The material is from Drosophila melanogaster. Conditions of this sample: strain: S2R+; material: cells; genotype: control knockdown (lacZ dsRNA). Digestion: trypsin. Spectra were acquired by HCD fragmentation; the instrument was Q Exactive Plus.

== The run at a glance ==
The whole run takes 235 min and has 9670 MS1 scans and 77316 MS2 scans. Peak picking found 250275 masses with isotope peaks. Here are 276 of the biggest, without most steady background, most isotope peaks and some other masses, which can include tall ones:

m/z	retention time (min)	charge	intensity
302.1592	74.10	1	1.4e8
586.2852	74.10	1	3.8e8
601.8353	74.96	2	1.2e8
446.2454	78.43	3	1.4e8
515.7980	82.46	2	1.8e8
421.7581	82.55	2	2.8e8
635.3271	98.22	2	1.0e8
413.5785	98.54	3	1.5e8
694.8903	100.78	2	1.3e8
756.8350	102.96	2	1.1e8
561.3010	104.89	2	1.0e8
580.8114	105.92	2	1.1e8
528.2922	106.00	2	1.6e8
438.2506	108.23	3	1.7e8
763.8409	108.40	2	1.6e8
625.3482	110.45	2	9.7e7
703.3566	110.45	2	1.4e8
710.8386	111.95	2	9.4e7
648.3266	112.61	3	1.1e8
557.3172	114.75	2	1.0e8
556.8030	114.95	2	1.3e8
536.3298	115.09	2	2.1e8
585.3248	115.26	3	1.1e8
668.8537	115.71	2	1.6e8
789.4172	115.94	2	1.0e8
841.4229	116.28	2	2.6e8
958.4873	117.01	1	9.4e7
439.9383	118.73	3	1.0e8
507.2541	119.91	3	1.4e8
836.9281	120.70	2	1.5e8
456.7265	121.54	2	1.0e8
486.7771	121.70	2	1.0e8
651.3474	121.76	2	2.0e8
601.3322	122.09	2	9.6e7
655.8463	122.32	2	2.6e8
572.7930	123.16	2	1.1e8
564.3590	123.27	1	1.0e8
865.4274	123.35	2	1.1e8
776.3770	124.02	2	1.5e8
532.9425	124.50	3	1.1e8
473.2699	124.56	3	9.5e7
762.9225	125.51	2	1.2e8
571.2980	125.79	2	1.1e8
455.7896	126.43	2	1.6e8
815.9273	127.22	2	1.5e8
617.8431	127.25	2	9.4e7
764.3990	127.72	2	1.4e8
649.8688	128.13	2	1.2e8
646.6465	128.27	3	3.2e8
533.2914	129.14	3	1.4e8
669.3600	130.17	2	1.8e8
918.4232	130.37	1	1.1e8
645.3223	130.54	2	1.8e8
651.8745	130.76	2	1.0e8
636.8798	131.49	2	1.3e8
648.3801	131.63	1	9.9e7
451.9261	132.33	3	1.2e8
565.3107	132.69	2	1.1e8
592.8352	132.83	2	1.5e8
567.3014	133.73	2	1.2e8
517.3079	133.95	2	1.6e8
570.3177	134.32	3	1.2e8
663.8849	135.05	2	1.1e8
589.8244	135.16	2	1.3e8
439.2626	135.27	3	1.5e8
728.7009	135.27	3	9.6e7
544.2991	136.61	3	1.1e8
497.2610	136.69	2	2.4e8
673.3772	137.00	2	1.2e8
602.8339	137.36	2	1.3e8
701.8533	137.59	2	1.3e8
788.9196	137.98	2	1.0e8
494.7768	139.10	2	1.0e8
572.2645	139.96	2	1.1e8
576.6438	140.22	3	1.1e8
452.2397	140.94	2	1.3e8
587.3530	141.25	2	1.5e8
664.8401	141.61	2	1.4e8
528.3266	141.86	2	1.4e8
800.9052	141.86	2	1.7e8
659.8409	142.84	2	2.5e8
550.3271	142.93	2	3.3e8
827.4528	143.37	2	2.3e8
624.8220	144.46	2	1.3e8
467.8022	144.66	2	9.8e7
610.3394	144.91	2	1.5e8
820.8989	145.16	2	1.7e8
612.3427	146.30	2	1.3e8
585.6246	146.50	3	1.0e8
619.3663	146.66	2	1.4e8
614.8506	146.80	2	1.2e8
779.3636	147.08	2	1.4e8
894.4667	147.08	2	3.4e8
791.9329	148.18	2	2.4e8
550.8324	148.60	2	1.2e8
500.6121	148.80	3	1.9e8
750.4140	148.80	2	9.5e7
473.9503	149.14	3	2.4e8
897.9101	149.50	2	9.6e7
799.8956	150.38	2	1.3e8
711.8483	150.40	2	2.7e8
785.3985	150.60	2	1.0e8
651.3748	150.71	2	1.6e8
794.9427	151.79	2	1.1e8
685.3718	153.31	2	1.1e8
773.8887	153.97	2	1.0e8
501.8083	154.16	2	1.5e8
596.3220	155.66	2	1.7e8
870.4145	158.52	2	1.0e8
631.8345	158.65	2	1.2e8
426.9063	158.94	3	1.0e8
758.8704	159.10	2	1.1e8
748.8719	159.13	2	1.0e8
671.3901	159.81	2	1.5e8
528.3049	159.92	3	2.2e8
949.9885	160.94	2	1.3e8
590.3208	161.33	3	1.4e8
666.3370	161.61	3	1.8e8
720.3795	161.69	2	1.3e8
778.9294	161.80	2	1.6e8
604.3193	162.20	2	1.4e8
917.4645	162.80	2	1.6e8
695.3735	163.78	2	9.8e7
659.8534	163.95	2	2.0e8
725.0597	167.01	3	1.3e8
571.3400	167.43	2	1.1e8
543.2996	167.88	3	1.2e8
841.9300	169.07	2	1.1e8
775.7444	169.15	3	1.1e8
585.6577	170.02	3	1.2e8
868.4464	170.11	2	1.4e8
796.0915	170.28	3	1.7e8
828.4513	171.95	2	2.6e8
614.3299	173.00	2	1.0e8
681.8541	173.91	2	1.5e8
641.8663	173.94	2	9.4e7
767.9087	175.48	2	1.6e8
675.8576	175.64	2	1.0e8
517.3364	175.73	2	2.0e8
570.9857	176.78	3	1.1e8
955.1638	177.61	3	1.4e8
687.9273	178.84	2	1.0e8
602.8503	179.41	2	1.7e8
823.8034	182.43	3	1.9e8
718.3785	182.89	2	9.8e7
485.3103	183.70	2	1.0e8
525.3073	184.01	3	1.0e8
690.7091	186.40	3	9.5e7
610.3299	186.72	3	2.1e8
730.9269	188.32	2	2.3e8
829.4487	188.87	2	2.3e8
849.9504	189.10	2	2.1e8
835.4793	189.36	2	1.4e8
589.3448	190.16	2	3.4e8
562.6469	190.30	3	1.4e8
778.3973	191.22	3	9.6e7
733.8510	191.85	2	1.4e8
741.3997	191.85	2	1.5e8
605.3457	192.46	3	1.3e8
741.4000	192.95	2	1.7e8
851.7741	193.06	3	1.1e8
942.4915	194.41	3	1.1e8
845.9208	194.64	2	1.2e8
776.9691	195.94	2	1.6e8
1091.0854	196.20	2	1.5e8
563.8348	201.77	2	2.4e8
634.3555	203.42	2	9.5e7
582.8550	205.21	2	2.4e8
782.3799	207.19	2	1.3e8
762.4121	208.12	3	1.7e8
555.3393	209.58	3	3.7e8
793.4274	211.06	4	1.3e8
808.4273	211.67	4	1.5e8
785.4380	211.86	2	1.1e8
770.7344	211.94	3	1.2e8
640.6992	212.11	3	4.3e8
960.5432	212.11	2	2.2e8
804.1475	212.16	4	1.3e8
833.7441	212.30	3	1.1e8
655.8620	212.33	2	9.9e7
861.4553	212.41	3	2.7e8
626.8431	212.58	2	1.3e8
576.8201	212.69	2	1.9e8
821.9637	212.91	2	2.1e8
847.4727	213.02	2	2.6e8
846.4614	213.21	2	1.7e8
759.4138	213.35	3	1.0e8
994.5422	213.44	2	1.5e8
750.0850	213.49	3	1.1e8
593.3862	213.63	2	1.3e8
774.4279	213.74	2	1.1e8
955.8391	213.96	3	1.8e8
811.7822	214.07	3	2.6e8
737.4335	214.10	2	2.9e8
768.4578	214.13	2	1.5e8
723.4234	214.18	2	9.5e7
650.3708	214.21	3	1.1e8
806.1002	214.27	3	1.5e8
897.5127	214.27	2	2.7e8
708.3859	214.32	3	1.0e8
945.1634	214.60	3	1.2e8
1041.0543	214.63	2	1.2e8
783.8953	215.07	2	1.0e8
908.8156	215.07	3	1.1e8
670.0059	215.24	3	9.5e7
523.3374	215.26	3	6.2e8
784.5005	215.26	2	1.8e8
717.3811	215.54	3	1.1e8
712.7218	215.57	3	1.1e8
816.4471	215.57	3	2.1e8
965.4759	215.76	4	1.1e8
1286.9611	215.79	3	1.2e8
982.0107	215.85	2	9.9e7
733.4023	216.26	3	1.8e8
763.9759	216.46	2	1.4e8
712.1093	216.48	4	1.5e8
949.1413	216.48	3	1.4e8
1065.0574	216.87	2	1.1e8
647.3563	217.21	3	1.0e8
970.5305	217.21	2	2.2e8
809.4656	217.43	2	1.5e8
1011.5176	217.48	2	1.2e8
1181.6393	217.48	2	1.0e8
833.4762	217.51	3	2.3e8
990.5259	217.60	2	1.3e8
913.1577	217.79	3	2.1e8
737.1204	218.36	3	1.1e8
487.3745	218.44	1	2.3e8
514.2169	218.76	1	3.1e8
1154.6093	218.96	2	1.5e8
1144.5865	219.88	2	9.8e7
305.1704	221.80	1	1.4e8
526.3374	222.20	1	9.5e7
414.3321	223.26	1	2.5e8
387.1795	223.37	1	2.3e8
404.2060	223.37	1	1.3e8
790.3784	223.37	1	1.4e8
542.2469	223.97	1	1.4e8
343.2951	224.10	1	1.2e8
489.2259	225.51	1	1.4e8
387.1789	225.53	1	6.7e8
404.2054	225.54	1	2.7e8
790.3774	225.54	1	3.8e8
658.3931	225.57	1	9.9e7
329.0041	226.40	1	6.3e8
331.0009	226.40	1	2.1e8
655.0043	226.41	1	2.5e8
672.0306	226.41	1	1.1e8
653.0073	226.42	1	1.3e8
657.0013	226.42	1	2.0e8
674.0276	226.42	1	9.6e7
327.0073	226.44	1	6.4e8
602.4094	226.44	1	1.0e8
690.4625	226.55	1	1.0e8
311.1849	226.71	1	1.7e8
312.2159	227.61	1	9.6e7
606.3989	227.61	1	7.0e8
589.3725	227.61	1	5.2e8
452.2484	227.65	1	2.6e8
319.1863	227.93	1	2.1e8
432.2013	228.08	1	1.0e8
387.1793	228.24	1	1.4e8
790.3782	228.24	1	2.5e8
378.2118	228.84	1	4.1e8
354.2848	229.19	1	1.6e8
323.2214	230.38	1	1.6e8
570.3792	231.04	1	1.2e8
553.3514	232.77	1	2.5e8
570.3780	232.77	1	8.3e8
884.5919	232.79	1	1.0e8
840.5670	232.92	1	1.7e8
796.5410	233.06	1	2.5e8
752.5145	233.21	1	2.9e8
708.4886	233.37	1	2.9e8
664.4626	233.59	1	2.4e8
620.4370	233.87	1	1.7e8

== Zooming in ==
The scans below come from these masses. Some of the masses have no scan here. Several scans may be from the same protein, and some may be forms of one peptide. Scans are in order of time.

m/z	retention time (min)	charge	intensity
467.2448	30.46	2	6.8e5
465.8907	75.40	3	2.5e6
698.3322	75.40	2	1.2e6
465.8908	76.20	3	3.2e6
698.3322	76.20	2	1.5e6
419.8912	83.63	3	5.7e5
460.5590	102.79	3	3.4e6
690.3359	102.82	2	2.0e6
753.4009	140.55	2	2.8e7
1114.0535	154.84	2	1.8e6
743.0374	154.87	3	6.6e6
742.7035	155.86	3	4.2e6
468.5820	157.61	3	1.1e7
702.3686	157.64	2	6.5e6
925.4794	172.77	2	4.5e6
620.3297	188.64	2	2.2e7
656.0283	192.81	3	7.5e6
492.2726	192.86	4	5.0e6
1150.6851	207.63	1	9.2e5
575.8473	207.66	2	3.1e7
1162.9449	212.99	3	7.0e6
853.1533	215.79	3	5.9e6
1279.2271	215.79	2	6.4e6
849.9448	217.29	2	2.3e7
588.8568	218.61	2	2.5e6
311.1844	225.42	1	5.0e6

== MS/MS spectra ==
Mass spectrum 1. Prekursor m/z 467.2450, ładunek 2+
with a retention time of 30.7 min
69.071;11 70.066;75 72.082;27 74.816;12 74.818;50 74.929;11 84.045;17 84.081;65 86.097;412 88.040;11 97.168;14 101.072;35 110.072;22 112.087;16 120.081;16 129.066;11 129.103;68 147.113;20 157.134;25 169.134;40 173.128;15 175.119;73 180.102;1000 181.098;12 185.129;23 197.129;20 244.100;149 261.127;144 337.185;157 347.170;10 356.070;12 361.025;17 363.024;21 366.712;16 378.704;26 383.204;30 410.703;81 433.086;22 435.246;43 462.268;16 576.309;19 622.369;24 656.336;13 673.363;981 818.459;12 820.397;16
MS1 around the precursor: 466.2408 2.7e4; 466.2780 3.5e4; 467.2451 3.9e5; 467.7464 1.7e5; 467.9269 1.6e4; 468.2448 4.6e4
Sequence: IM(ox)PNSTVR
Probability: 90%
Alternatives: -
From: Intermembrane lipid transfer protein Vps13 (Vps13, A1Z713)
Peaks accounted for:
673.363 y6
86.097 L/I immonium
337.185 y6^2
261.127 b2
410.703 y7^2
70.066 P immonium
175.119 y1
435.246 p-CH4SO^2
72.082 V immonium
378.704 y7-CH4SO^2
197.129 b2-CH4SO
576.309 y5
462.268 y4
112.087 R-NH3 immonium
820.397 y7
656.336 y6-NH3

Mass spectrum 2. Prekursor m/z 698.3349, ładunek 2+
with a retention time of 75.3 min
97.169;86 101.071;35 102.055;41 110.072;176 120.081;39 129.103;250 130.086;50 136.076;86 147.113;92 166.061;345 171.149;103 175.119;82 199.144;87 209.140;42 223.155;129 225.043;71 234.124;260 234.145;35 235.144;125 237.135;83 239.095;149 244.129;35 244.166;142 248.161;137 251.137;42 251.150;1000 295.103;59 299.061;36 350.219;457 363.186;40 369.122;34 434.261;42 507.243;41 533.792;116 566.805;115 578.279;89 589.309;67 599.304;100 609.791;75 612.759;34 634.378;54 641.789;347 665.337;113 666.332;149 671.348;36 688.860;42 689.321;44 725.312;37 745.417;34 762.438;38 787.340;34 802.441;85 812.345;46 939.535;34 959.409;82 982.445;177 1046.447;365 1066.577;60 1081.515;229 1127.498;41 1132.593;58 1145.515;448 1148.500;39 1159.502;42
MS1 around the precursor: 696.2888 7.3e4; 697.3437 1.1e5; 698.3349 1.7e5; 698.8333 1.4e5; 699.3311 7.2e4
Sequence: IHVSFSM(ox)AGSDTK
Probability: 99%
Alternatives: -
From: Intermembrane lipid transfer protein Vps13 (Vps13, A1Z713)
Peaks accounted for:
251.150 b2
350.219 b3
1145.515 y11
1046.447 y10
641.789 y12^2
129.103 y1-H2O
1081.515 y11-CH4SO
982.445 y10-CH4SO
110.072 H immonium
666.332 p-CH4SO^2
248.161 y2
223.155 a2
147.113 y1
578.279 y6
237.135 internal HV
959.409 y9
609.791 y12-CH4SO^2
130.086 y1-NH3
812.345 y8
689.321 p-H2O^2
209.140 internal HV-CO
507.243 y5
1127.498 y11-H2O
363.186 y3
1148.500 b11
120.081 F immonium
725.312 y7
671.348 b6

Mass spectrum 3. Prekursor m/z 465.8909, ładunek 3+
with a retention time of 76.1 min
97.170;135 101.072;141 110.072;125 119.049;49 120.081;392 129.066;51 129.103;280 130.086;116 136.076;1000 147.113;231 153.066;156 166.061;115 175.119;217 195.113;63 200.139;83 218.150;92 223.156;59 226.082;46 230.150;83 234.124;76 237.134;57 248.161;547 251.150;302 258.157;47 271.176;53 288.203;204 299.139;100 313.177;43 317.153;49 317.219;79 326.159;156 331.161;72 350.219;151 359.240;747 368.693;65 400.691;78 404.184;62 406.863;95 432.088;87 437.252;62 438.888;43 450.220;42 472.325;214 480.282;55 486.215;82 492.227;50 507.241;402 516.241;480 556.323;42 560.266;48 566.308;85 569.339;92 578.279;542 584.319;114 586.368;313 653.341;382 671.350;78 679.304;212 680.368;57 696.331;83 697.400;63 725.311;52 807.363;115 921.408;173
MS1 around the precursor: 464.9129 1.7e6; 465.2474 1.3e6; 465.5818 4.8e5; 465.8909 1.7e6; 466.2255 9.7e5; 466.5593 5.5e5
The same neutral mass as scan 2, in a different charge state. Shared peaks include scan 2's b2, b3, b6, y1, y2, y5, y6 and y7.
Sequence: IHVSFSM(ox)AGSDTK
Probability: 99%
Alternatives: -
From: Intermembrane lipid transfer protein Vps13 (Vps13, A1Z713)
Peaks accounted for:
248.161 y2
578.279 y6
507.241 y5
120.081 F immonium
653.341 b6-H2O
251.150 b2
129.103 y1-H2O
147.113 y1
350.219 b3
110.072 H immonium
130.086 y1-NH3
584.319 b5
566.308 b5-H2O
230.150 y2-H2O
400.691 b7-H2O^2
671.350 b6
437.252 b4
223.156 a2
725.311 y7
560.266 y6-H2O
450.220 y4
556.323 a5
Probably mixed in: TREEYQNIAIR, charge 3, m/z 464.91; its peaks: y1 175.119, b2 258.157, y2 288.203, y3 359.240, y4 472.325, b4 516.241, y5 586.368, b5 679.304, b6 807.363, b7 921.408

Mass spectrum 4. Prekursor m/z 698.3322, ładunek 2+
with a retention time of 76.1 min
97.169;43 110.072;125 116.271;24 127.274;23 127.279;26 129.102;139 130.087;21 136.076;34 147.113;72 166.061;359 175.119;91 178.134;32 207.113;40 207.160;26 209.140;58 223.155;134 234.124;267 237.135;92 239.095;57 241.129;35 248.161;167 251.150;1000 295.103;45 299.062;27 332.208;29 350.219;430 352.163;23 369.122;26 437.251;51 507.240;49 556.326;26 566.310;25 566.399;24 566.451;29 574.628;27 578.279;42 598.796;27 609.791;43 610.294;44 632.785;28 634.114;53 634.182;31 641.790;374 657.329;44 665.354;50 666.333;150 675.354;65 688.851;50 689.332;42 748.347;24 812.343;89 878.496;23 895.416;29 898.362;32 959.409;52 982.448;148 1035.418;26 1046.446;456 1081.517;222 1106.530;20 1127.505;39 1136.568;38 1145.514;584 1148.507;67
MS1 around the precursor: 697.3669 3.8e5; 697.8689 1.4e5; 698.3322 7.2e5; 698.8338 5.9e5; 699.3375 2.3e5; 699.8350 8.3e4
Same neutral mass as scan 3, in a different charge state and at about the same time. Shared peaks include scan 3's b2, b3, b4, y1, y2, y5 and y6.
Sequence: IHVSFSM(ox)AGSDTK
Probability: 99%
Alternatives: -
From: Intermembrane lipid transfer protein Vps13 (Vps13, A1Z713)
Peaks accounted for:
251.150 b2
1145.514 y11
1046.446 y10
350.219 b3
641.790 y12^2
1081.517 y11-CH4SO
248.161 y2
666.333 p-CH4SO^2
982.448 y10-CH4SO
129.102 y1-H2O
223.155 a2
110.072 H immonium
237.135 internal HV
812.343 y8
147.113 y1
1148.507 b11
209.140 internal HV-CO
959.409 y9
437.251 b4
507.240 y5
610.294 y12-CH4SO^2 iso1
609.791 y12-CH4SO^2
689.332 p-H2O^2
578.279 y6
1127.505 y11-H2O
895.416 y9-CH4SO
332.208 b3-H2O
632.785 y12-H2O^2
566.310 b5-H2O
748.347 y8-CH4SO
130.087 y1-NH3

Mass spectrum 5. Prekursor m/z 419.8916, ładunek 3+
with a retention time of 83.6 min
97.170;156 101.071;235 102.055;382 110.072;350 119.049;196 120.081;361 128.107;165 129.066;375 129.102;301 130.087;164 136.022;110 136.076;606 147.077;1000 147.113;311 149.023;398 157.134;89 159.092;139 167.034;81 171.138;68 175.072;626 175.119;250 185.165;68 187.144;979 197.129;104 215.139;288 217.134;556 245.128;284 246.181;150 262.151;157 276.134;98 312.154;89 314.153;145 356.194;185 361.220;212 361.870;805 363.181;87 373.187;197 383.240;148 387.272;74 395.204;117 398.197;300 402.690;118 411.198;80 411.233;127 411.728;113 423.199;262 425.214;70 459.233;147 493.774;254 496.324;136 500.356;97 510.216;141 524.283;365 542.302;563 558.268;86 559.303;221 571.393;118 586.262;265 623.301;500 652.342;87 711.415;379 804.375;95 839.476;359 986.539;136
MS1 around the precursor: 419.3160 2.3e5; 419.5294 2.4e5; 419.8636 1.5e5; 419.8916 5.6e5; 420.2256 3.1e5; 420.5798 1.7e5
Sequence: SSPFQSQLHVK
Probability: 99%
Alternatives: -
From: Intermembrane lipid transfer protein Vps13 (Vps13, A1Z713)
Peaks accounted for:
147.077 a2
361.870 y9^3
175.072 b2
542.302 y9^2
711.415 y6
120.081 F immonium
839.476 y7
110.072 H immonium
147.113 y1
129.102 y1-H2O
493.774 y8^2
101.071 Q immonium
373.187 internal PFQ
130.087 y1-NH3
246.181 y2
383.240 y3
496.324 y4
986.539 y8
411.233 y7-H2O^2
411.728 y7-NH3^2

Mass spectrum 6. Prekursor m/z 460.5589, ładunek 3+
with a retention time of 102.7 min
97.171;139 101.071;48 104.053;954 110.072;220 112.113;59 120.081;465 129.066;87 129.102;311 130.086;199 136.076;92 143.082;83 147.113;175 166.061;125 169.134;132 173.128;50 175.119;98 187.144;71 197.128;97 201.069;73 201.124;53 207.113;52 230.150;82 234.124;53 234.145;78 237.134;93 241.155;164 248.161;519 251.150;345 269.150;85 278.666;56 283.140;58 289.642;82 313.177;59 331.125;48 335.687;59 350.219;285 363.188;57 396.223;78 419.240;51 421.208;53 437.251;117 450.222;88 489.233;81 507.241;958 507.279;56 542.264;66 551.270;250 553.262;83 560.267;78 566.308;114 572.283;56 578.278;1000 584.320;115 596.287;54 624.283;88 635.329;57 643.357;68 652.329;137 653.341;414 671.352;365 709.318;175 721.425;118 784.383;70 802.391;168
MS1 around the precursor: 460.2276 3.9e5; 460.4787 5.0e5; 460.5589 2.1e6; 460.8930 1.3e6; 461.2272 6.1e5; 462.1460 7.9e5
Relative to scan 4, this peptide measures about 15.99 Da lighter. Shared peaks include that scan's b2, b3, b4, y1, y2, y5 and y6.
Sequence: IHVSFSMAGSDTK
Probability: 99%
Alternatives: -
From: Intermembrane lipid transfer protein Vps13 (Vps13, A1Z713)
Peaks accounted for:
578.278 y6
507.241 y5
104.053 M immonium
248.161 y2
120.081 F immonium
653.341 b6-H2O
671.352 b6
251.150 b2
129.102 y1-H2O
350.219 b3
110.072 H immonium
130.086 y1-NH3
709.318 y7
147.113 y1
802.391 b7
437.251 b4
584.320 b5
566.308 b5-H2O
237.134 internal HV
450.222 y4
129.066 internal AG
230.150 y2-H2O
289.642 y6^2
489.233 y5-H2O
560.267 y6-H2O
784.383 b7-H2O
643.357 a6
363.188 y3
421.208 internal VSFS
419.240 b4-H2O
331.125 internal AGSD
101.071 internal AG-CO

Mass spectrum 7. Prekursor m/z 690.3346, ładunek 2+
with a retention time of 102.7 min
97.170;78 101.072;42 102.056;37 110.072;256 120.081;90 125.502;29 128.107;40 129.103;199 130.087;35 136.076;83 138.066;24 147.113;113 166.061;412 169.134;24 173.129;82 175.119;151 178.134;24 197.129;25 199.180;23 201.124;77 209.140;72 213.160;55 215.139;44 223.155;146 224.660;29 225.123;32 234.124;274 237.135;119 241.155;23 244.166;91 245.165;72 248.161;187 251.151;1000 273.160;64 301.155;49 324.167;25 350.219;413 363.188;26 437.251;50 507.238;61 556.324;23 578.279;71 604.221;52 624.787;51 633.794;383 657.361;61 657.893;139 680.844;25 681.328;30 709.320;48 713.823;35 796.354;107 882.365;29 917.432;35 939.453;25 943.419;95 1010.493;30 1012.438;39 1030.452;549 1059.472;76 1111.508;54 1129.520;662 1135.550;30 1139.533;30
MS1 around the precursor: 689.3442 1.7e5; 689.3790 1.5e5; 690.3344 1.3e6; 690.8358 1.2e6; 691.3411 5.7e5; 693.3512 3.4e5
Same neutral mass as scan 6, in a different charge state and at about the same time. Shared peaks include scan 6's b3, b4, y1, y2, y3, y5, y6 and y7.
Sequence: IHVSFSMAGSDTK
Probability: 99%
Alternatives: -
From: Intermembrane lipid transfer protein Vps13 (Vps13, A1Z713)
Peaks accounted for:
251.151 b2
1129.520 y11
1030.452 y10
350.219 b3
633.794 y12^2
110.072 H immonium
129.103 y1-H2O
248.161 y2
223.155 a2
237.135 internal HV
147.113 y1
796.354 y8
943.419 y9
120.081 F immonium
209.140 internal HV-CO
578.279 y6
507.238 y5
1111.508 y11-H2O
624.787 y12-H2O^2
437.251 b4
709.320 y7
1012.438 y10-H2O
130.087 y1-NH3
681.328 p-H2O^2
363.188 y3
324.167 internal HVS

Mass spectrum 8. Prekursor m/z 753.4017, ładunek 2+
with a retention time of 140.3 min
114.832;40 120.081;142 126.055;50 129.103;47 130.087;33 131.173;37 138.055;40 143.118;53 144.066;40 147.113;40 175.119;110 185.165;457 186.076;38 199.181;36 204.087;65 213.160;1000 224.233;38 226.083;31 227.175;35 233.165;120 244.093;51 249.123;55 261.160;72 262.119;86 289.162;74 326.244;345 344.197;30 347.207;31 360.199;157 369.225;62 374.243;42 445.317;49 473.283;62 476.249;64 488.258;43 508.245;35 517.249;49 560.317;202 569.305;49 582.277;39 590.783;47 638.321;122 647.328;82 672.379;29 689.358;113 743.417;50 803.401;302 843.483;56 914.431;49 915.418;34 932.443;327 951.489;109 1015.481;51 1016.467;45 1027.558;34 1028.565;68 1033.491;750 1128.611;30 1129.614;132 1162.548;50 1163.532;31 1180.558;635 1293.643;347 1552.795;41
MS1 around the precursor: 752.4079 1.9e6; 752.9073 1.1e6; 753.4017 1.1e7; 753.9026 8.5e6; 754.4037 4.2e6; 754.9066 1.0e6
Sequence: VLLFTENESIANR
Probability: 99%
Alternatives: -
From: Intermembrane lipid transfer protein Vps13 (Vps13, A1Z713)
Peaks accounted for:
213.160 b2
1033.491 y9
1180.558 y10
185.165 a2
1293.643 y11
326.244 b3
932.443 y8
803.401 y7
560.317 y5
360.199 y3
120.081 F immonium
638.321 y11-H2O^2
233.165 internal LF-CO
689.358 y6
175.119 y1
647.328 y11^2
289.162 y2
261.160 internal LF
473.283 y4
249.123 internal FT
244.093 internal EN
1015.481 y9-H2O
1162.548 y10-H2O
517.249 y9^2
914.431 y8-H2O
590.783 y10^2
1016.467 y9-NH3
374.243 internal LLF
199.181 internal LL-CO
227.175 internal LL
508.245 y9-H2O^2
915.418 y8-NH3
1163.532 y10-NH3
226.083 internal EN-H2O
Probably mixed in: GFGITGQVALAAGGGAR, charge 2, m/z 751.90; its peaks: b3 262.119, b5 476.249, y6 488.258, y8 672.379, y9 743.417, y12 1027.558, y13 1128.611

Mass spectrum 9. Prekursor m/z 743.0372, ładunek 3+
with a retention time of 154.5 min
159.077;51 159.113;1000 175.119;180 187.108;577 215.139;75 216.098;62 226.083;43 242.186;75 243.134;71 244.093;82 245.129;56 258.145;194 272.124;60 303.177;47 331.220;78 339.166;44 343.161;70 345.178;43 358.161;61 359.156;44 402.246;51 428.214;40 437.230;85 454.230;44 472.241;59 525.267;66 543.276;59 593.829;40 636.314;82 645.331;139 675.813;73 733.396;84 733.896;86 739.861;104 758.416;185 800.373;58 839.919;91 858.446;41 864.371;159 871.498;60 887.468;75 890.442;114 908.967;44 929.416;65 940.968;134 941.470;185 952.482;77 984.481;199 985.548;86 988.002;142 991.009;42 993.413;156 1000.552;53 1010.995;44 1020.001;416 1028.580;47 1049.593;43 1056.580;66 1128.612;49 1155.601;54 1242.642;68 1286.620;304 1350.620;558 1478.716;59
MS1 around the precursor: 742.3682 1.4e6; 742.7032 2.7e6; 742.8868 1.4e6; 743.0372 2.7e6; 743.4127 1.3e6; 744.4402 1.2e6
Sequence: SVASTTSLKPFIEC(nem)SM(ox)VQR at M+2
Probability: 99%
Alternatives: -
From: Intermembrane lipid transfer protein Vps13 (Vps13, A1Z713)
Peaks accounted for:
159.113 a2
187.108 b2
1350.620 y10
1020.001 y17^2
1286.620 y10-CH4SO
984.481 y16^2
258.145 b3
941.470 y15^2 iso1
175.119 y1
864.371 y6
993.413 y7
988.002 y17-CH4SO^2
940.968 y15^2
890.442 y14^2
739.861 y11^2
839.919 y13^2
636.314 y5
952.482 y16-CH4SO^2
242.186 internal LK
215.139 internal IE-CO
675.813 y10^2
243.134 internal IE
929.416 y7-CH4SO
1478.716 y11
800.373 y6-CH4SO
245.129 internal PF
402.246 y3
159.077 internal AS
303.177 y2
1010.995 y17-H2O^2
908.967 y15-CH4SO^2
345.178 b4
858.446 y14-CH4SO^2
428.214 b5-H2O

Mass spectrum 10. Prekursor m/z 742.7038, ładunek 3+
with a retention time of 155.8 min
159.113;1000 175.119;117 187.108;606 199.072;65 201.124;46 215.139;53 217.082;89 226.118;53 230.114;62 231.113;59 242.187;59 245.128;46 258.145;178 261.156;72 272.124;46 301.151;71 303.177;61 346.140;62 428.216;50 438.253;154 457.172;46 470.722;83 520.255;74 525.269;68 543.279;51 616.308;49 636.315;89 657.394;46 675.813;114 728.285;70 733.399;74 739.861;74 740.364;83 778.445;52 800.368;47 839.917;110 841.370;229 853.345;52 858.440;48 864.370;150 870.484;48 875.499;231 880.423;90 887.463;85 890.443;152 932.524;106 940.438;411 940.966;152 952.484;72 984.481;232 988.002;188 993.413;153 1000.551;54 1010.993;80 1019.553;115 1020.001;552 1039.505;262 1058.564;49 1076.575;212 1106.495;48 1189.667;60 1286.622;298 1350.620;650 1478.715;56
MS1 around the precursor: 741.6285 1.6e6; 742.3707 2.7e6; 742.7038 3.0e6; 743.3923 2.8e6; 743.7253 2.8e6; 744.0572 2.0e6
Sequence: SVASTTSLKPFIEC(nem)SM(ox)VQR at M+1
Probability: 99%
Alternatives: -
From: Intermembrane lipid transfer protein Vps13 (Vps13, A1Z713)
Peaks accounted for:
159.113 a2
1350.620 y10
187.108 b2
1020.001 y17^2
1286.622 y10-CH4SO
984.481 y16^2
988.002 y17-CH4SO^2
258.145 b3
993.413 y7
890.443 y14^2
940.966 y15^2
864.370 y6
175.119 y1
675.813 y10^2
839.917 y13^2
636.315 y5
740.364 y11^2 iso1
1010.993 y17-H2O^2
739.861 y11^2
952.484 y16-CH4SO^2
303.177 y2
242.187 internal LK
1478.715 y11
428.216 b5-H2O
1106.495 y8
858.440 y14-CH4SO^2
800.368 y6-CH4SO
245.128 internal PF
201.124 internal SL

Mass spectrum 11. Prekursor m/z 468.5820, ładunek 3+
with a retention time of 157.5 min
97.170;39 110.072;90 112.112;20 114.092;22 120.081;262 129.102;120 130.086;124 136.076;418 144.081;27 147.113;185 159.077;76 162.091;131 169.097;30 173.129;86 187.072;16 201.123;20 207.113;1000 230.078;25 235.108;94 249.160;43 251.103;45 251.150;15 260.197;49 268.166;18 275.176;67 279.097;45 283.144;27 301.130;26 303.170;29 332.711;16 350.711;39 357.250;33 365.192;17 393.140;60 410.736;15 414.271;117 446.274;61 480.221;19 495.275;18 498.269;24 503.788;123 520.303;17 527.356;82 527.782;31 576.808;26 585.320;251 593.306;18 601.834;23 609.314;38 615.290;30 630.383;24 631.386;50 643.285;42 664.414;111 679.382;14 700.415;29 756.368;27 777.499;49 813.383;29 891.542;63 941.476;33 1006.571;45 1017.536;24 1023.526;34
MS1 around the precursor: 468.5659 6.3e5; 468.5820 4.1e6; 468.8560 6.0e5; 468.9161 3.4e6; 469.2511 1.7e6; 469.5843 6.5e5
Sequence: SFYDNLHLGPLK
Probability: 99%
Alternatives: -
From: Intermembrane lipid transfer protein Vps13 (Vps13, A1Z713)
Peaks accounted for:
207.113 a2
136.076 Y immonium
120.081 F immonium
585.320 y10^2
147.113 y1
130.086 y1-NH3
503.788 y9^2
129.102 y1-H2O
414.271 y4
664.414 y6
235.108 b2
110.072 H immonium
527.356 y5
891.542 y8
446.274 y8^2
393.140 internal YDN
777.499 y7
260.197 y2
251.103 internal YD-CO
279.097 internal YD
1006.571 y9
357.250 y3
576.808 y10-NH3^2
230.078 internal DN
480.221 internal DNLH
268.166 internal LGP
495.275 y9-NH3^2
365.192 internal NLH
332.711 y6^2
251.150 internal LH

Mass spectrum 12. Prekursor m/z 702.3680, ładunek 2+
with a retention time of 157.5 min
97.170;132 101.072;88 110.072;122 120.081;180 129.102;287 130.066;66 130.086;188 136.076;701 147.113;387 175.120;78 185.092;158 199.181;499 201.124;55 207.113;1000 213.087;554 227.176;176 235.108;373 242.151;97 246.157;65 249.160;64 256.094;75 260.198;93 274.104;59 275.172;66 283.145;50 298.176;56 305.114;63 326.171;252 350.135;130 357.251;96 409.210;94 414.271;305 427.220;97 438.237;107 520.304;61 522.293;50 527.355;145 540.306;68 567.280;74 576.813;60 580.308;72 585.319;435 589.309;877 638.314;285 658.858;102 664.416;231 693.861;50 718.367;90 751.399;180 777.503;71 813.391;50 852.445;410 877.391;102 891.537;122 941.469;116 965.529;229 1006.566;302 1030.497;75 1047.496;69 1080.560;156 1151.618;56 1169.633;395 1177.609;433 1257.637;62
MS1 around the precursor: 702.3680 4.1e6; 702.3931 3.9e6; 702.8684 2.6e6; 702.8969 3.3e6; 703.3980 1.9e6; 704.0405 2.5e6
The same neutral mass as scan 11, in a different charge state and at about the same time. Recurring here: scan 11's y3, y4, y5, y6, y7, y8, y9 and y10^2.
Sequence: SFYDNLHLGPLK
Probability: 99%
Alternatives: -
From: Intermembrane lipid transfer protein Vps13 (Vps13, A1Z713)
Peaks accounted for:
207.113 a2
136.076 Y immonium
585.319 y10^2
1169.633 y10
147.113 y1
235.108 b2
414.271 y4
1006.566 y9
129.102 y1-H2O
664.416 y6
130.086 y1-NH3
120.081 F immonium
527.355 y5
891.537 y8
110.072 H immonium
877.391 b7
658.858 y11^2
357.251 y3
260.198 y2
777.503 y7
1047.496 b9
1257.637 b11
576.813 y10-NH3^2
1151.618 y10-H2O
693.861 p-NH3^2
Probably mixed in: LLPDITIAEYQK, charge 2, m/z 702.39; its peaks: b2 227.176, y2 275.172, y3 438.237, y4 567.280, y5 638.314, y6 751.399, y7 852.445, y8 965.529, y9 1080.560, y10 1177.609

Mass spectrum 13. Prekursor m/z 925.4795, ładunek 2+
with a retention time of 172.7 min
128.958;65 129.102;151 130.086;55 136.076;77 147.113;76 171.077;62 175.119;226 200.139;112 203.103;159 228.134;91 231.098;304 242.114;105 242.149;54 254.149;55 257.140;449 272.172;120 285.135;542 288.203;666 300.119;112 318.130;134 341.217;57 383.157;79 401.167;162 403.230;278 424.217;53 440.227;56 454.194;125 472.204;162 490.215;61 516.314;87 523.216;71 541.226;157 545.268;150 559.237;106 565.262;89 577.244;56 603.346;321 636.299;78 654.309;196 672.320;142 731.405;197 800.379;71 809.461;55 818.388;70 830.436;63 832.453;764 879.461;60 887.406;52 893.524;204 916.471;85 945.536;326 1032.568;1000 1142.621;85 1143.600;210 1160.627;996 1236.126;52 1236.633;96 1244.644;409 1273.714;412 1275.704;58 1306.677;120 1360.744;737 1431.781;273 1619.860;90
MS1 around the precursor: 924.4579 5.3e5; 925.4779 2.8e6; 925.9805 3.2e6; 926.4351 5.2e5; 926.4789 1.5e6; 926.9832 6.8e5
Sequence: TESTASLQSITQSIDLR
Probability: 99%
Alternatives: -
From: Intermembrane lipid transfer protein Vps13 (Vps13, A1Z713)
Peaks accounted for:
1032.568 y9
1160.627 y10
832.453 y7
1360.744 y12
288.203 y2
1273.714 y11
945.536 y8
603.346 y5
231.098 b2
403.230 y3
1431.781 y13
175.119 y1
1143.600 y10-NH3
731.405 y6
472.204 b5-H2O
401.167 b4-H2O
203.103 a2
672.320 b7-H2O
318.130 b3
300.119 b3-H2O
559.237 b6-H2O
1619.860 y15
516.314 y4
1142.621 y10-H2O
916.471 p-H2O^2
800.379 b8-H2O
818.388 b8
490.215 b5
577.244 b6
242.149 internal LQ
887.406 b9-H2O

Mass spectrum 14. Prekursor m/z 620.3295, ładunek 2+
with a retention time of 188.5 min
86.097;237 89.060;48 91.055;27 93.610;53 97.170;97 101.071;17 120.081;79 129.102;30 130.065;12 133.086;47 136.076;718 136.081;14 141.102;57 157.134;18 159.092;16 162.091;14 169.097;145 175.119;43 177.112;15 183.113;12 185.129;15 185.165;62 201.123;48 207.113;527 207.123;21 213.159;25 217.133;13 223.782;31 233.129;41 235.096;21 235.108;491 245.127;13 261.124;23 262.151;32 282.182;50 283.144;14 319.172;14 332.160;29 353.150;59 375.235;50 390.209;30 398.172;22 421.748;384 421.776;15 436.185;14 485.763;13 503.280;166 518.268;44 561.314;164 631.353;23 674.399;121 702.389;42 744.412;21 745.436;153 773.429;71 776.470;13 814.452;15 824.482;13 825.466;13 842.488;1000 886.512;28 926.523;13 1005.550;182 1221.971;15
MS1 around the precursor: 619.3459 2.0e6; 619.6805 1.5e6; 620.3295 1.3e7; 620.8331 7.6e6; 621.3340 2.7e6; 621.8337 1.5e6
Sequence: SFYPAIWLSR
Probability: 99%
Alternatives: -
From: Intermembrane lipid transfer protein Vps13 (Vps13, A1Z713)
Peaks accounted for:
842.488 y7
136.076 Y immonium
207.113 a2
235.108 b2
421.748 y7^2
86.097 L/I immonium
1005.550 y8
503.280 y8^2
561.314 y4
745.436 y6
169.097 internal PA
674.399 y5
120.081 F immonium
141.102 internal PA-CO
282.182 internal PAI
375.235 y3
201.123 internal LS
175.119 y1
233.129 internal YP-CO
262.151 y2
332.160 internal YPA
261.124 internal YP
398.172 b3
157.134 internal AI-CO
159.092 W immonium
185.129 internal AI
245.127 y2-NH3
825.466 y7-NH3
824.482 y7-H2O
183.113 internal LS-H2O
Probably mixed in: EVSEKVAQVLAALQAGSR, charge 3, m/z 619.35; its peaks: y3 319.172, y4 390.209, y5 518.268, y6 631.353, y7 702.389, y8 773.429, y9 886.512

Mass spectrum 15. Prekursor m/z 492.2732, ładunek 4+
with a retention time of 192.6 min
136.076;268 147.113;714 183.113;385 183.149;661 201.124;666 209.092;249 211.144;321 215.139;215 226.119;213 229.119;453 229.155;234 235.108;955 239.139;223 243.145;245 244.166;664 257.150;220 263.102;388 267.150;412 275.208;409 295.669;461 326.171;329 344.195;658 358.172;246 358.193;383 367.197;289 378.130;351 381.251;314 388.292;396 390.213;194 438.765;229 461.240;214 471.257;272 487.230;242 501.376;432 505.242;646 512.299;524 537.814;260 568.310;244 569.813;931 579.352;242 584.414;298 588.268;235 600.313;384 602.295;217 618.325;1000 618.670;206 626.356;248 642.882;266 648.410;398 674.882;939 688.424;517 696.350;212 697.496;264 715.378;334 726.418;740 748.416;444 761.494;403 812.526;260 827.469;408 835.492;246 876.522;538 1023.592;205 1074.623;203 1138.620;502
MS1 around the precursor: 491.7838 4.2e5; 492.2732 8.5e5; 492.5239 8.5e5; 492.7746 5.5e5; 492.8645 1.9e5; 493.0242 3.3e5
Sequence: LDNKFPIDFDLM(ox)ILKK
Probability: 99%
Alternatives: -
From: Intermembrane lipid transfer protein Vps13 (Vps13, A1Z713)
Peaks accounted for:
618.325 b5
235.108 internal DF-CO
674.882 y11^2
569.813 y9^2
147.113 y1
201.124 a2
183.149 internal PI-CO
505.242 internal DNKF
876.522 y7
512.299 y8^2
1138.620 y9
229.119 b2
748.416 y12^2
501.376 y4
275.208 y2
761.494 y6
648.410 y5
388.292 y3
263.102 internal DF
600.313 b5-H2O
358.193 b6^2
378.130 internal DFD
715.378 b6
326.171 internal PID
211.144 internal PI
381.251 y6^2
584.414 y5-CH4SO
471.257 b4
642.882 y11-CH4SO^2
697.496 y6-CH4SO
812.526 y7-CH4SO
537.814 y9-CH4SO^2
626.356 y10^2
358.172 internal DNK
243.145 internal NK
588.268 internal PIDFD
438.765 y7^2
1023.592 y8
1074.623 y9-CH4SO
390.213 internal NKF

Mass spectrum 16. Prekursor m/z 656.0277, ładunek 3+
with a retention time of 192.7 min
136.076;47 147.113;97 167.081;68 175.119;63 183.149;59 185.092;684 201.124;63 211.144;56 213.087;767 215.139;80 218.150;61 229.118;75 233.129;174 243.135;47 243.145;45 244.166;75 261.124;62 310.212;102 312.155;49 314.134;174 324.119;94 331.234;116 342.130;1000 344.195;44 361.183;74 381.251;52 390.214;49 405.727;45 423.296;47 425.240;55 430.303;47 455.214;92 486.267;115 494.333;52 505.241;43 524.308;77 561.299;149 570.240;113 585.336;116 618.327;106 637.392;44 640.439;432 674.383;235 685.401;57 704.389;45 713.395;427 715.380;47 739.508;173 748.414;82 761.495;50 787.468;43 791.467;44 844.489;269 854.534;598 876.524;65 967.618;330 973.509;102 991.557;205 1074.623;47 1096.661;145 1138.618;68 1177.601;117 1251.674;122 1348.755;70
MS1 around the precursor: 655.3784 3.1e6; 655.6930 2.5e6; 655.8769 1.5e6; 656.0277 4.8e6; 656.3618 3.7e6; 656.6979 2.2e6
The same neutral mass as scan 15, at another charge and at about the same time. Recurring here: that scan's b5, b6, y1, y6, y6^2, y7, y9 and y12^2.
Sequence: LDNKFPIDFDLM(ox)ILKK
Probability: 90%
Alternatives: -
From: Intermembrane lipid transfer protein Vps13 (Vps13, A1Z713)
Peaks accounted for:
561.299 y9-NH3^2
618.327 b5
147.113 y1
748.414 y12^2
229.118 b2
1348.755 y11
1138.618 y9
876.524 y7
201.124 a2
381.251 y6^2
761.495 y6
1074.623 y9-CH4SO
715.380 b6
405.727 b7-H2O^2

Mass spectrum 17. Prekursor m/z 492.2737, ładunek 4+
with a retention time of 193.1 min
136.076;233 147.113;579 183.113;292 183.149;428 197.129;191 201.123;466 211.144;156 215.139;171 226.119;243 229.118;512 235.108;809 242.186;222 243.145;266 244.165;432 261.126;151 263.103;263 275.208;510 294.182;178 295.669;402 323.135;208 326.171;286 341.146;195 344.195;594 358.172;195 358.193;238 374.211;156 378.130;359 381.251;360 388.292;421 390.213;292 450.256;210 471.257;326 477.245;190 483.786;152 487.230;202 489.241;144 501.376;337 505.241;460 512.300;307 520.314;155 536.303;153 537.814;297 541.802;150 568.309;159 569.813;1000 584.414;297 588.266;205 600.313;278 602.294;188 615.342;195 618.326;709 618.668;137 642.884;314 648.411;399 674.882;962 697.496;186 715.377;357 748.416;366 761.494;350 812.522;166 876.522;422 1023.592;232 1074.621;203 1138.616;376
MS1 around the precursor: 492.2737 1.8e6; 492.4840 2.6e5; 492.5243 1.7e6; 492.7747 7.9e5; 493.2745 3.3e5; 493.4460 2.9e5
The same precursor as scan 15 and at about the same time. Shared peaks include scan 15's y6^2, y7, y8, y8^2, y9, y9^2, y11^2 and y12^2.
Sequence: LDNKFPIDFDLM(ox)ILKK
Probability: 99%
Alternatives: -
From: Intermembrane lipid transfer protein Vps13 (Vps13, A1Z713)
Peaks accounted for:
569.813 y9^2
674.882 y11^2
235.108 internal DF-CO
618.326 b5
147.113 y1
229.118 b2
275.208 y2
201.123 a2
505.241 internal DNKF
183.149 internal PI-CO
876.522 y7
388.292 y3
648.411 y5
1138.616 y9
748.416 y12^2
381.251 y6^2
378.130 internal DFD
715.377 b6
761.494 y6
501.376 y4
471.257 b4
642.884 y11-CH4SO^2
512.300 y8^2
537.814 y9-CH4SO^2
584.414 y5-CH4SO
390.213 internal NKF
326.171 internal PID
600.313 b5-H2O
243.145 internal NK
263.103 internal DF
358.193 b6^2
1023.592 y8
242.186 internal LK
450.256 y11^3
588.266 internal PIDFD
1074.621 y9-CH4SO
358.172 internal DNK
697.496 y6-CH4SO
812.522 y7-CH4SO
211.144 internal PI
374.211 internal LM(ox)I
261.126 internal LM(ox)
489.241 internal DLM(ox)I

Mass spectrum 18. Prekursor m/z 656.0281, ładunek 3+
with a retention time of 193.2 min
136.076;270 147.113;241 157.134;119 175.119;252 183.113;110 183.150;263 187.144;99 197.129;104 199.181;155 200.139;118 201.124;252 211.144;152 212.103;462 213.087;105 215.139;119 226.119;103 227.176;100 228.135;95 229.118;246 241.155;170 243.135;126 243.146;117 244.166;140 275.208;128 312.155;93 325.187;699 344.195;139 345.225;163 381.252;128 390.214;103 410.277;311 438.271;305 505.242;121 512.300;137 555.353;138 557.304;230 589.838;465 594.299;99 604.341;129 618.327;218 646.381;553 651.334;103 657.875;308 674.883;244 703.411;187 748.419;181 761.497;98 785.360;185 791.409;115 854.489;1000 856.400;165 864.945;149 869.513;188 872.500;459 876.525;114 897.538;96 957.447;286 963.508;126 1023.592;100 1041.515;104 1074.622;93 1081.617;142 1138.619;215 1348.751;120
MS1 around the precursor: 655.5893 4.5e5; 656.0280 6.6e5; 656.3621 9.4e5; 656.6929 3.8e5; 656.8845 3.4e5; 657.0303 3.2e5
The same precursor as scan 16. The peaks in common include scan 16's b5, y1, y6, y6^2, y7, y9, y11 and y12^2.
Sequence: LDNKFPIDFDLM(ox)ILKK
Probability: 99%
Alternatives: -
From: Intermembrane lipid transfer protein Vps13 (Vps13, A1Z713)
Peaks accounted for:
201.124 a2
229.118 b2
674.883 y11^2
147.113 y1
618.327 b5
1138.619 y9
748.419 y12^2
512.300 y8^2
275.208 y2
381.252 y6^2
505.242 internal DNKF
1348.751 y11
876.525 y7
390.214 internal NKF
1023.592 y8
761.497 y6
1074.622 y9-CH4SO

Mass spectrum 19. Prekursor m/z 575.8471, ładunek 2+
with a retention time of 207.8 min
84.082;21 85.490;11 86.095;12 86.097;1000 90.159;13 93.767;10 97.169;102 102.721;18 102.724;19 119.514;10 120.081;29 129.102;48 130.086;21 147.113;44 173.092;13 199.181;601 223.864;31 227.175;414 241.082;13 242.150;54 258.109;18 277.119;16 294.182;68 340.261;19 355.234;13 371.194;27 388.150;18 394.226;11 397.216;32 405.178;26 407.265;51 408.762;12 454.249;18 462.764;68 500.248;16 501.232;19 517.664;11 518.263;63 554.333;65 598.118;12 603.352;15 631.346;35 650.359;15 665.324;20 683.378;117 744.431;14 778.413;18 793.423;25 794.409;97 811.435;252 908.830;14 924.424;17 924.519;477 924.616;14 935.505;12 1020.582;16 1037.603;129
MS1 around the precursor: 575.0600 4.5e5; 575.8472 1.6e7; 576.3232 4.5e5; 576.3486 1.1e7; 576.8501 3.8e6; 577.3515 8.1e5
Sequence: ILIQEFLFK
Probability: 99%
Alternatives: -
From: Intermembrane lipid transfer protein Vps13 (Vps13, A1Z713)
Peaks accounted for:
86.097 L/I immonium
199.181 a2
924.519 y7
227.175 b2
811.435 y6
1037.603 y8
683.378 y5
794.409 y6-NH3
462.764 y7^2
294.182 y2
554.333 y4
518.263 internal IQEF
242.150 internal IQ
407.265 y3
129.102 y1-H2O
147.113 y1
397.216 y6-H2O^2
120.081 F immonium
371.194 internal IQE
405.178 internal QEF
793.423 y6-H2O
130.086 y1-NH3
84.082 K-NH3 immonium
340.261 b3
454.249 y7-NH3^2
258.109 internal QE
1020.582 y8-NH3
277.119 internal EF
744.431 b6
355.234 internal LIQ

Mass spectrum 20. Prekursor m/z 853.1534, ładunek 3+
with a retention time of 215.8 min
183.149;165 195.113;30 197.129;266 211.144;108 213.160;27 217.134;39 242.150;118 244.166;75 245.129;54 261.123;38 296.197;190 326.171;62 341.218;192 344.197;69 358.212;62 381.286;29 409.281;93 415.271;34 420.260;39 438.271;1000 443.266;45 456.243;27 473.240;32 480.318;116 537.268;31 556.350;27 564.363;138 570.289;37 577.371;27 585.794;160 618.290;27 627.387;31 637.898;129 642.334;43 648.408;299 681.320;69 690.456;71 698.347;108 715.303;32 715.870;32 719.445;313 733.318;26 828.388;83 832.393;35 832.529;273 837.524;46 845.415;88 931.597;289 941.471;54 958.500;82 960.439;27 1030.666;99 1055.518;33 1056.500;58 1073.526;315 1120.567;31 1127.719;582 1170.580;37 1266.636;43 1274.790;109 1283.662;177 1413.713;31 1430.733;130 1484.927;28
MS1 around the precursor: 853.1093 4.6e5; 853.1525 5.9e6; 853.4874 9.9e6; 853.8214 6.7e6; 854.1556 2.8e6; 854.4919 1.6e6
Sequence: IQVDNQFLDPIFPVVLAPIPPPK
Probability: 99%
Alternatives: -
From: Intermembrane lipid transfer protein Vps13 (Vps13, A1Z713)
Peaks accounted for:
438.271 y4
1127.719 y11
1073.526 b9
719.445 y7
648.408 y6
931.597 y9
832.529 y8
197.129 internal PV
341.218 b3
296.197 internal PVV
1283.662 b11
183.149 internal PI-CO
564.363 y11^2
1430.733 b12
637.898 y12^2
242.150 b2
480.318 internal PVVLA
1274.790 y12
211.144 internal PI
698.347 b6
1030.666 y10
409.281 internal PVVL
845.415 b7
828.388 b7-NH3
958.500 b8
244.166 y2
681.320 b6-NH3
344.197 internal FPV
326.171 internal LDP
358.212 internal PIF
1056.500 b9-NH3
245.129 internal FP
941.471 b8-NH3
443.266 internal FPVV
1266.636 b11-NH3
420.260 y4-H2O
217.134 internal FP-CO
570.289 b5
1170.580 b10
1055.518 b9-H2O
473.240 internal FLDP
1413.713 b12-NH3
195.113 internal PP
1484.927 y14
577.371 internal PVVLAP
213.160 internal VL
456.243 b4

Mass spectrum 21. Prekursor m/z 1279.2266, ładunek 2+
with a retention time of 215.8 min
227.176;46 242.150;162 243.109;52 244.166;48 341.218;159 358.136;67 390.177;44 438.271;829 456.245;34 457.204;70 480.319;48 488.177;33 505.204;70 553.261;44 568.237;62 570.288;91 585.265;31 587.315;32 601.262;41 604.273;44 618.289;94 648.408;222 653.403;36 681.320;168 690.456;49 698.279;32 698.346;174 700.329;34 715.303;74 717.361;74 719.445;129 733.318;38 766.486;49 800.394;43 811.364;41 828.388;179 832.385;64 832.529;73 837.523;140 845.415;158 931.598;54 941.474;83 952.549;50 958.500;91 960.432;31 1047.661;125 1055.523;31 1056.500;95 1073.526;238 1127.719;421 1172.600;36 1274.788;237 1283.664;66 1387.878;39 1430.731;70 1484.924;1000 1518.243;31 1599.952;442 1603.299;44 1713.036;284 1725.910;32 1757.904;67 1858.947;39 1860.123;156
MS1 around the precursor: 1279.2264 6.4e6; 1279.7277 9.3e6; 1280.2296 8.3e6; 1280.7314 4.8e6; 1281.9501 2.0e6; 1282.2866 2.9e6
Same neutral mass as scan 20, in a different charge state and at about the same time. Shared peaks include that scan's y4, y6, y7, y8, y9, y11, y12 and y14.
Sequence: IQVDNQFLDPIFPVVLAPIPPPK
Probability: 99%
Alternatives: -
From: Intermembrane lipid transfer protein Vps13 (Vps13, A1Z713)
Peaks accounted for:
1484.924 y14
438.271 y4
1599.952 y15
1127.719 y11
1713.036 y16
1073.526 b9
1274.788 y12
648.408 y6
828.388 b7-NH3
698.346 b6
681.320 b6-NH3
242.150 b2
341.218 b3
845.415 b7
719.445 y7
1056.500 b9-NH3
570.288 b5
958.500 b8
941.474 b8-NH3
832.529 y8
457.204 internal QVDN
505.204 internal DNQF
1430.731 b12
358.136 internal DNQ
1283.664 b11
931.598 y9
243.109 internal NQ
480.319 internal PVVLA
244.166 y2
553.261 b5-NH3
390.177 internal NQF
1387.878 y13
653.403 internal PIFPVV
456.245 b4
1725.910 b15
1055.523 b9-H2O

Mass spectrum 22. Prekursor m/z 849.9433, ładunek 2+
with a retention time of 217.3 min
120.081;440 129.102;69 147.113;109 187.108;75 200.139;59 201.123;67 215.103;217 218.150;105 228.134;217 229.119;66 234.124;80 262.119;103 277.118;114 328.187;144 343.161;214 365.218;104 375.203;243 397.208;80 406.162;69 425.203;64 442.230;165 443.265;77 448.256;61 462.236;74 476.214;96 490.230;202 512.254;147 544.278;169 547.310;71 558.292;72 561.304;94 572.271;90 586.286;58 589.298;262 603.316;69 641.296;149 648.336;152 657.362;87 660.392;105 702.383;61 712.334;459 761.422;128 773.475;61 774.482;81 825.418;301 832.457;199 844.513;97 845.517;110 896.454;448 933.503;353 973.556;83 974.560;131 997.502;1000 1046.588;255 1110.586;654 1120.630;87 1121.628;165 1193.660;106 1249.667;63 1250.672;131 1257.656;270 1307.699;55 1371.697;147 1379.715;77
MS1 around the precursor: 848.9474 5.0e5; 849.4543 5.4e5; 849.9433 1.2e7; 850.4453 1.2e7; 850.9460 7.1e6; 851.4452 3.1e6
Sequence: VDLNFLTAIAEM(ox)FAK
Probability: 99%
Alternatives: -
From: Intermembrane lipid transfer protein Vps13 (Vps13, A1Z713)
Peaks accounted for:
997.502 y9
1110.586 y10
712.334 y6
896.454 y8
120.081 F immonium
933.503 y9-CH4SO
825.418 y7
1257.656 y11
589.298 b5
1046.588 y10-CH4SO
375.203 internal LNF
215.103 b2
228.134 internal LN
343.161 internal DLN
490.230 internal DLNF
832.457 y8-CH4SO
442.230 b4
648.336 y6-CH4SO
641.296 y5
1371.697 y12
512.254 y4
328.187 b3
761.422 y7-CH4SO
147.113 y1
1193.660 y11-CH4SO
218.150 y2
365.218 y3
262.119 internal NF
561.304 a5
572.271 b5-NH3
234.124 internal NF-CO
187.108 a2
129.102 y1-H2O
201.123 y2-NH3
229.119 internal DL
425.203 b4-NH3
448.256 y4-CH4SO
702.383 b6
200.139 y2-H2O
1307.699 y12-CH4SO
Probably mixed in: LGFEEFEALLTDIAK, charge 2, m/z 848.45; its peaks: y5 547.310, y6 660.392, y7 773.475, y8 844.513, y9 973.556, y10 1120.630, y11 1249.667

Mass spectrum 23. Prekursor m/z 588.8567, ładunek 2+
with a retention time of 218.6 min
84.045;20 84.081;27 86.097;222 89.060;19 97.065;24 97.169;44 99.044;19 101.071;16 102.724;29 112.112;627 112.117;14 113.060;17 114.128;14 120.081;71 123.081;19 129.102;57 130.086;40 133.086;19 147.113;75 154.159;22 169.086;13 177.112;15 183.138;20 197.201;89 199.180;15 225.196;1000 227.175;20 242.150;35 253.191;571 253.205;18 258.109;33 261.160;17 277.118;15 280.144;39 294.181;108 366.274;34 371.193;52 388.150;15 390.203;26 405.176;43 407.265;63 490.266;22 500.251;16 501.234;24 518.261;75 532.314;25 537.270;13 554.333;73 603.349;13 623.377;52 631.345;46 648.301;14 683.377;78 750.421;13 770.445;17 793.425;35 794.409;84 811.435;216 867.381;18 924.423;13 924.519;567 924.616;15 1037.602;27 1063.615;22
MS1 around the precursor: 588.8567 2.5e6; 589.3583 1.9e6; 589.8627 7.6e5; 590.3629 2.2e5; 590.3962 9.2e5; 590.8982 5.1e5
Against scan 19, the neutral mass is about 26.02 Da heavier. Shared peaks include scan 19's y1, y2, y3, y4, y5, y6, y7 and y8. Moved by the same mass: that scan's b2 to 253.191, b3 to 366.274, b6 to 770.445.
Sequence: (+26)-ILIQEFLFK
Probability: 75%
Alternatives: -
From: Intermembrane lipid transfer protein Vps13 (Vps13, A1Z713), if the peptide is right
Peaks accounted for:
225.196 a2
112.112 a1
253.191 b2
924.519 y7
86.097 L/I immonium
811.435 y6
294.181 y2
794.409 y6-NH3
683.377 y5
147.113 y1
518.261 internal IQEF
554.333 y4
120.081 F immonium
407.265 y3
129.102 y1-H2O
623.377 b5
371.193 internal IQE
405.176 internal QEF
130.086 y1-NH3
242.150 internal IQ
793.425 y6-H2O
366.274 b3
258.109 internal QE
84.081 K-NH3 immonium
1037.602 y8
390.203 internal EFL
84.045 E-H2O immonium
227.175 internal LI
261.160 internal FL
770.445 b6
101.071 Q immonium
199.180 internal LI-CO
277.118 internal EF
537.270 internal EFLF

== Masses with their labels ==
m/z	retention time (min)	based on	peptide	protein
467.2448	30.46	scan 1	IM(ox)PNSTVR	Vps13
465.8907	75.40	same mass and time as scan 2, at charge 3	IHVSFSM(ox)AGSDTK	Vps13
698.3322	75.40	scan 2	IHVSFSM(ox)AGSDTK	Vps13
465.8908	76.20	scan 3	IHVSFSM(ox)AGSDTK	Vps13
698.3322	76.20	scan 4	IHVSFSM(ox)AGSDTK	Vps13
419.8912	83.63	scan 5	SSPFQSQLHVK	Vps13
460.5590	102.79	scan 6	IHVSFSMAGSDTK	Vps13
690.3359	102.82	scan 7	IHVSFSMAGSDTK	Vps13
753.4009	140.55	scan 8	VLLFTENESIANR	Vps13
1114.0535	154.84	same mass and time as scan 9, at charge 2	SVASTTSLKPFIEC(nem)SM(ox)VQR at M+2	Vps13
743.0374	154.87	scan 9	SVASTTSLKPFIEC(nem)SM(ox)VQR at M+2	Vps13
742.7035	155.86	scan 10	SVASTTSLKPFIEC(nem)SM(ox)VQR at M+1	Vps13
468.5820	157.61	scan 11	SFYDNLHLGPLK	Vps13
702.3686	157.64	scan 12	SFYDNLHLGPLK	Vps13
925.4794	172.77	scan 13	TESTASLQSITQSIDLR	Vps13
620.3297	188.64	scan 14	SFYPAIWLSR	Vps13
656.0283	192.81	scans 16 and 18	LDNKFPIDFDLM(ox)ILKK	Vps13
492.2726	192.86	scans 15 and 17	LDNKFPIDFDLM(ox)ILKK	Vps13
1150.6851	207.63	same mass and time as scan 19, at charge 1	ILIQEFLFK	Vps13
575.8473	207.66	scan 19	ILIQEFLFK	Vps13
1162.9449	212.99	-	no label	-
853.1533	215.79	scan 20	IQVDNQFLDPIFPVVLAPIPPPK	Vps13
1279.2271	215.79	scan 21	IQVDNQFLDPIFPVVLAPIPPPK	Vps13
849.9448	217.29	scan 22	VDLNFLTAIAEM(ox)FAK	Vps13
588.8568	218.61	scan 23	(+26)-ILIQEFLFK (uncertain)	Vps13, if the peptide is right
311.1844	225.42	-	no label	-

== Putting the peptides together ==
- Scans 1, 2, 3, 4, 5, 6, 7, 8, 9, 10, 11, 12, 13, 14, 15, 16, 17, 18, 19, 20, 21 and 22: 12 peptides of Intermembrane lipid transfer protein Vps13 (Vps13, A1Z713). These scans cover residues 2641-2670, 2741-2756, 2765-2774, 2776-2786, 2790-2839, 2846-2869 and 2905-2929 of its 3321 residues. Scan 23 may belong here too.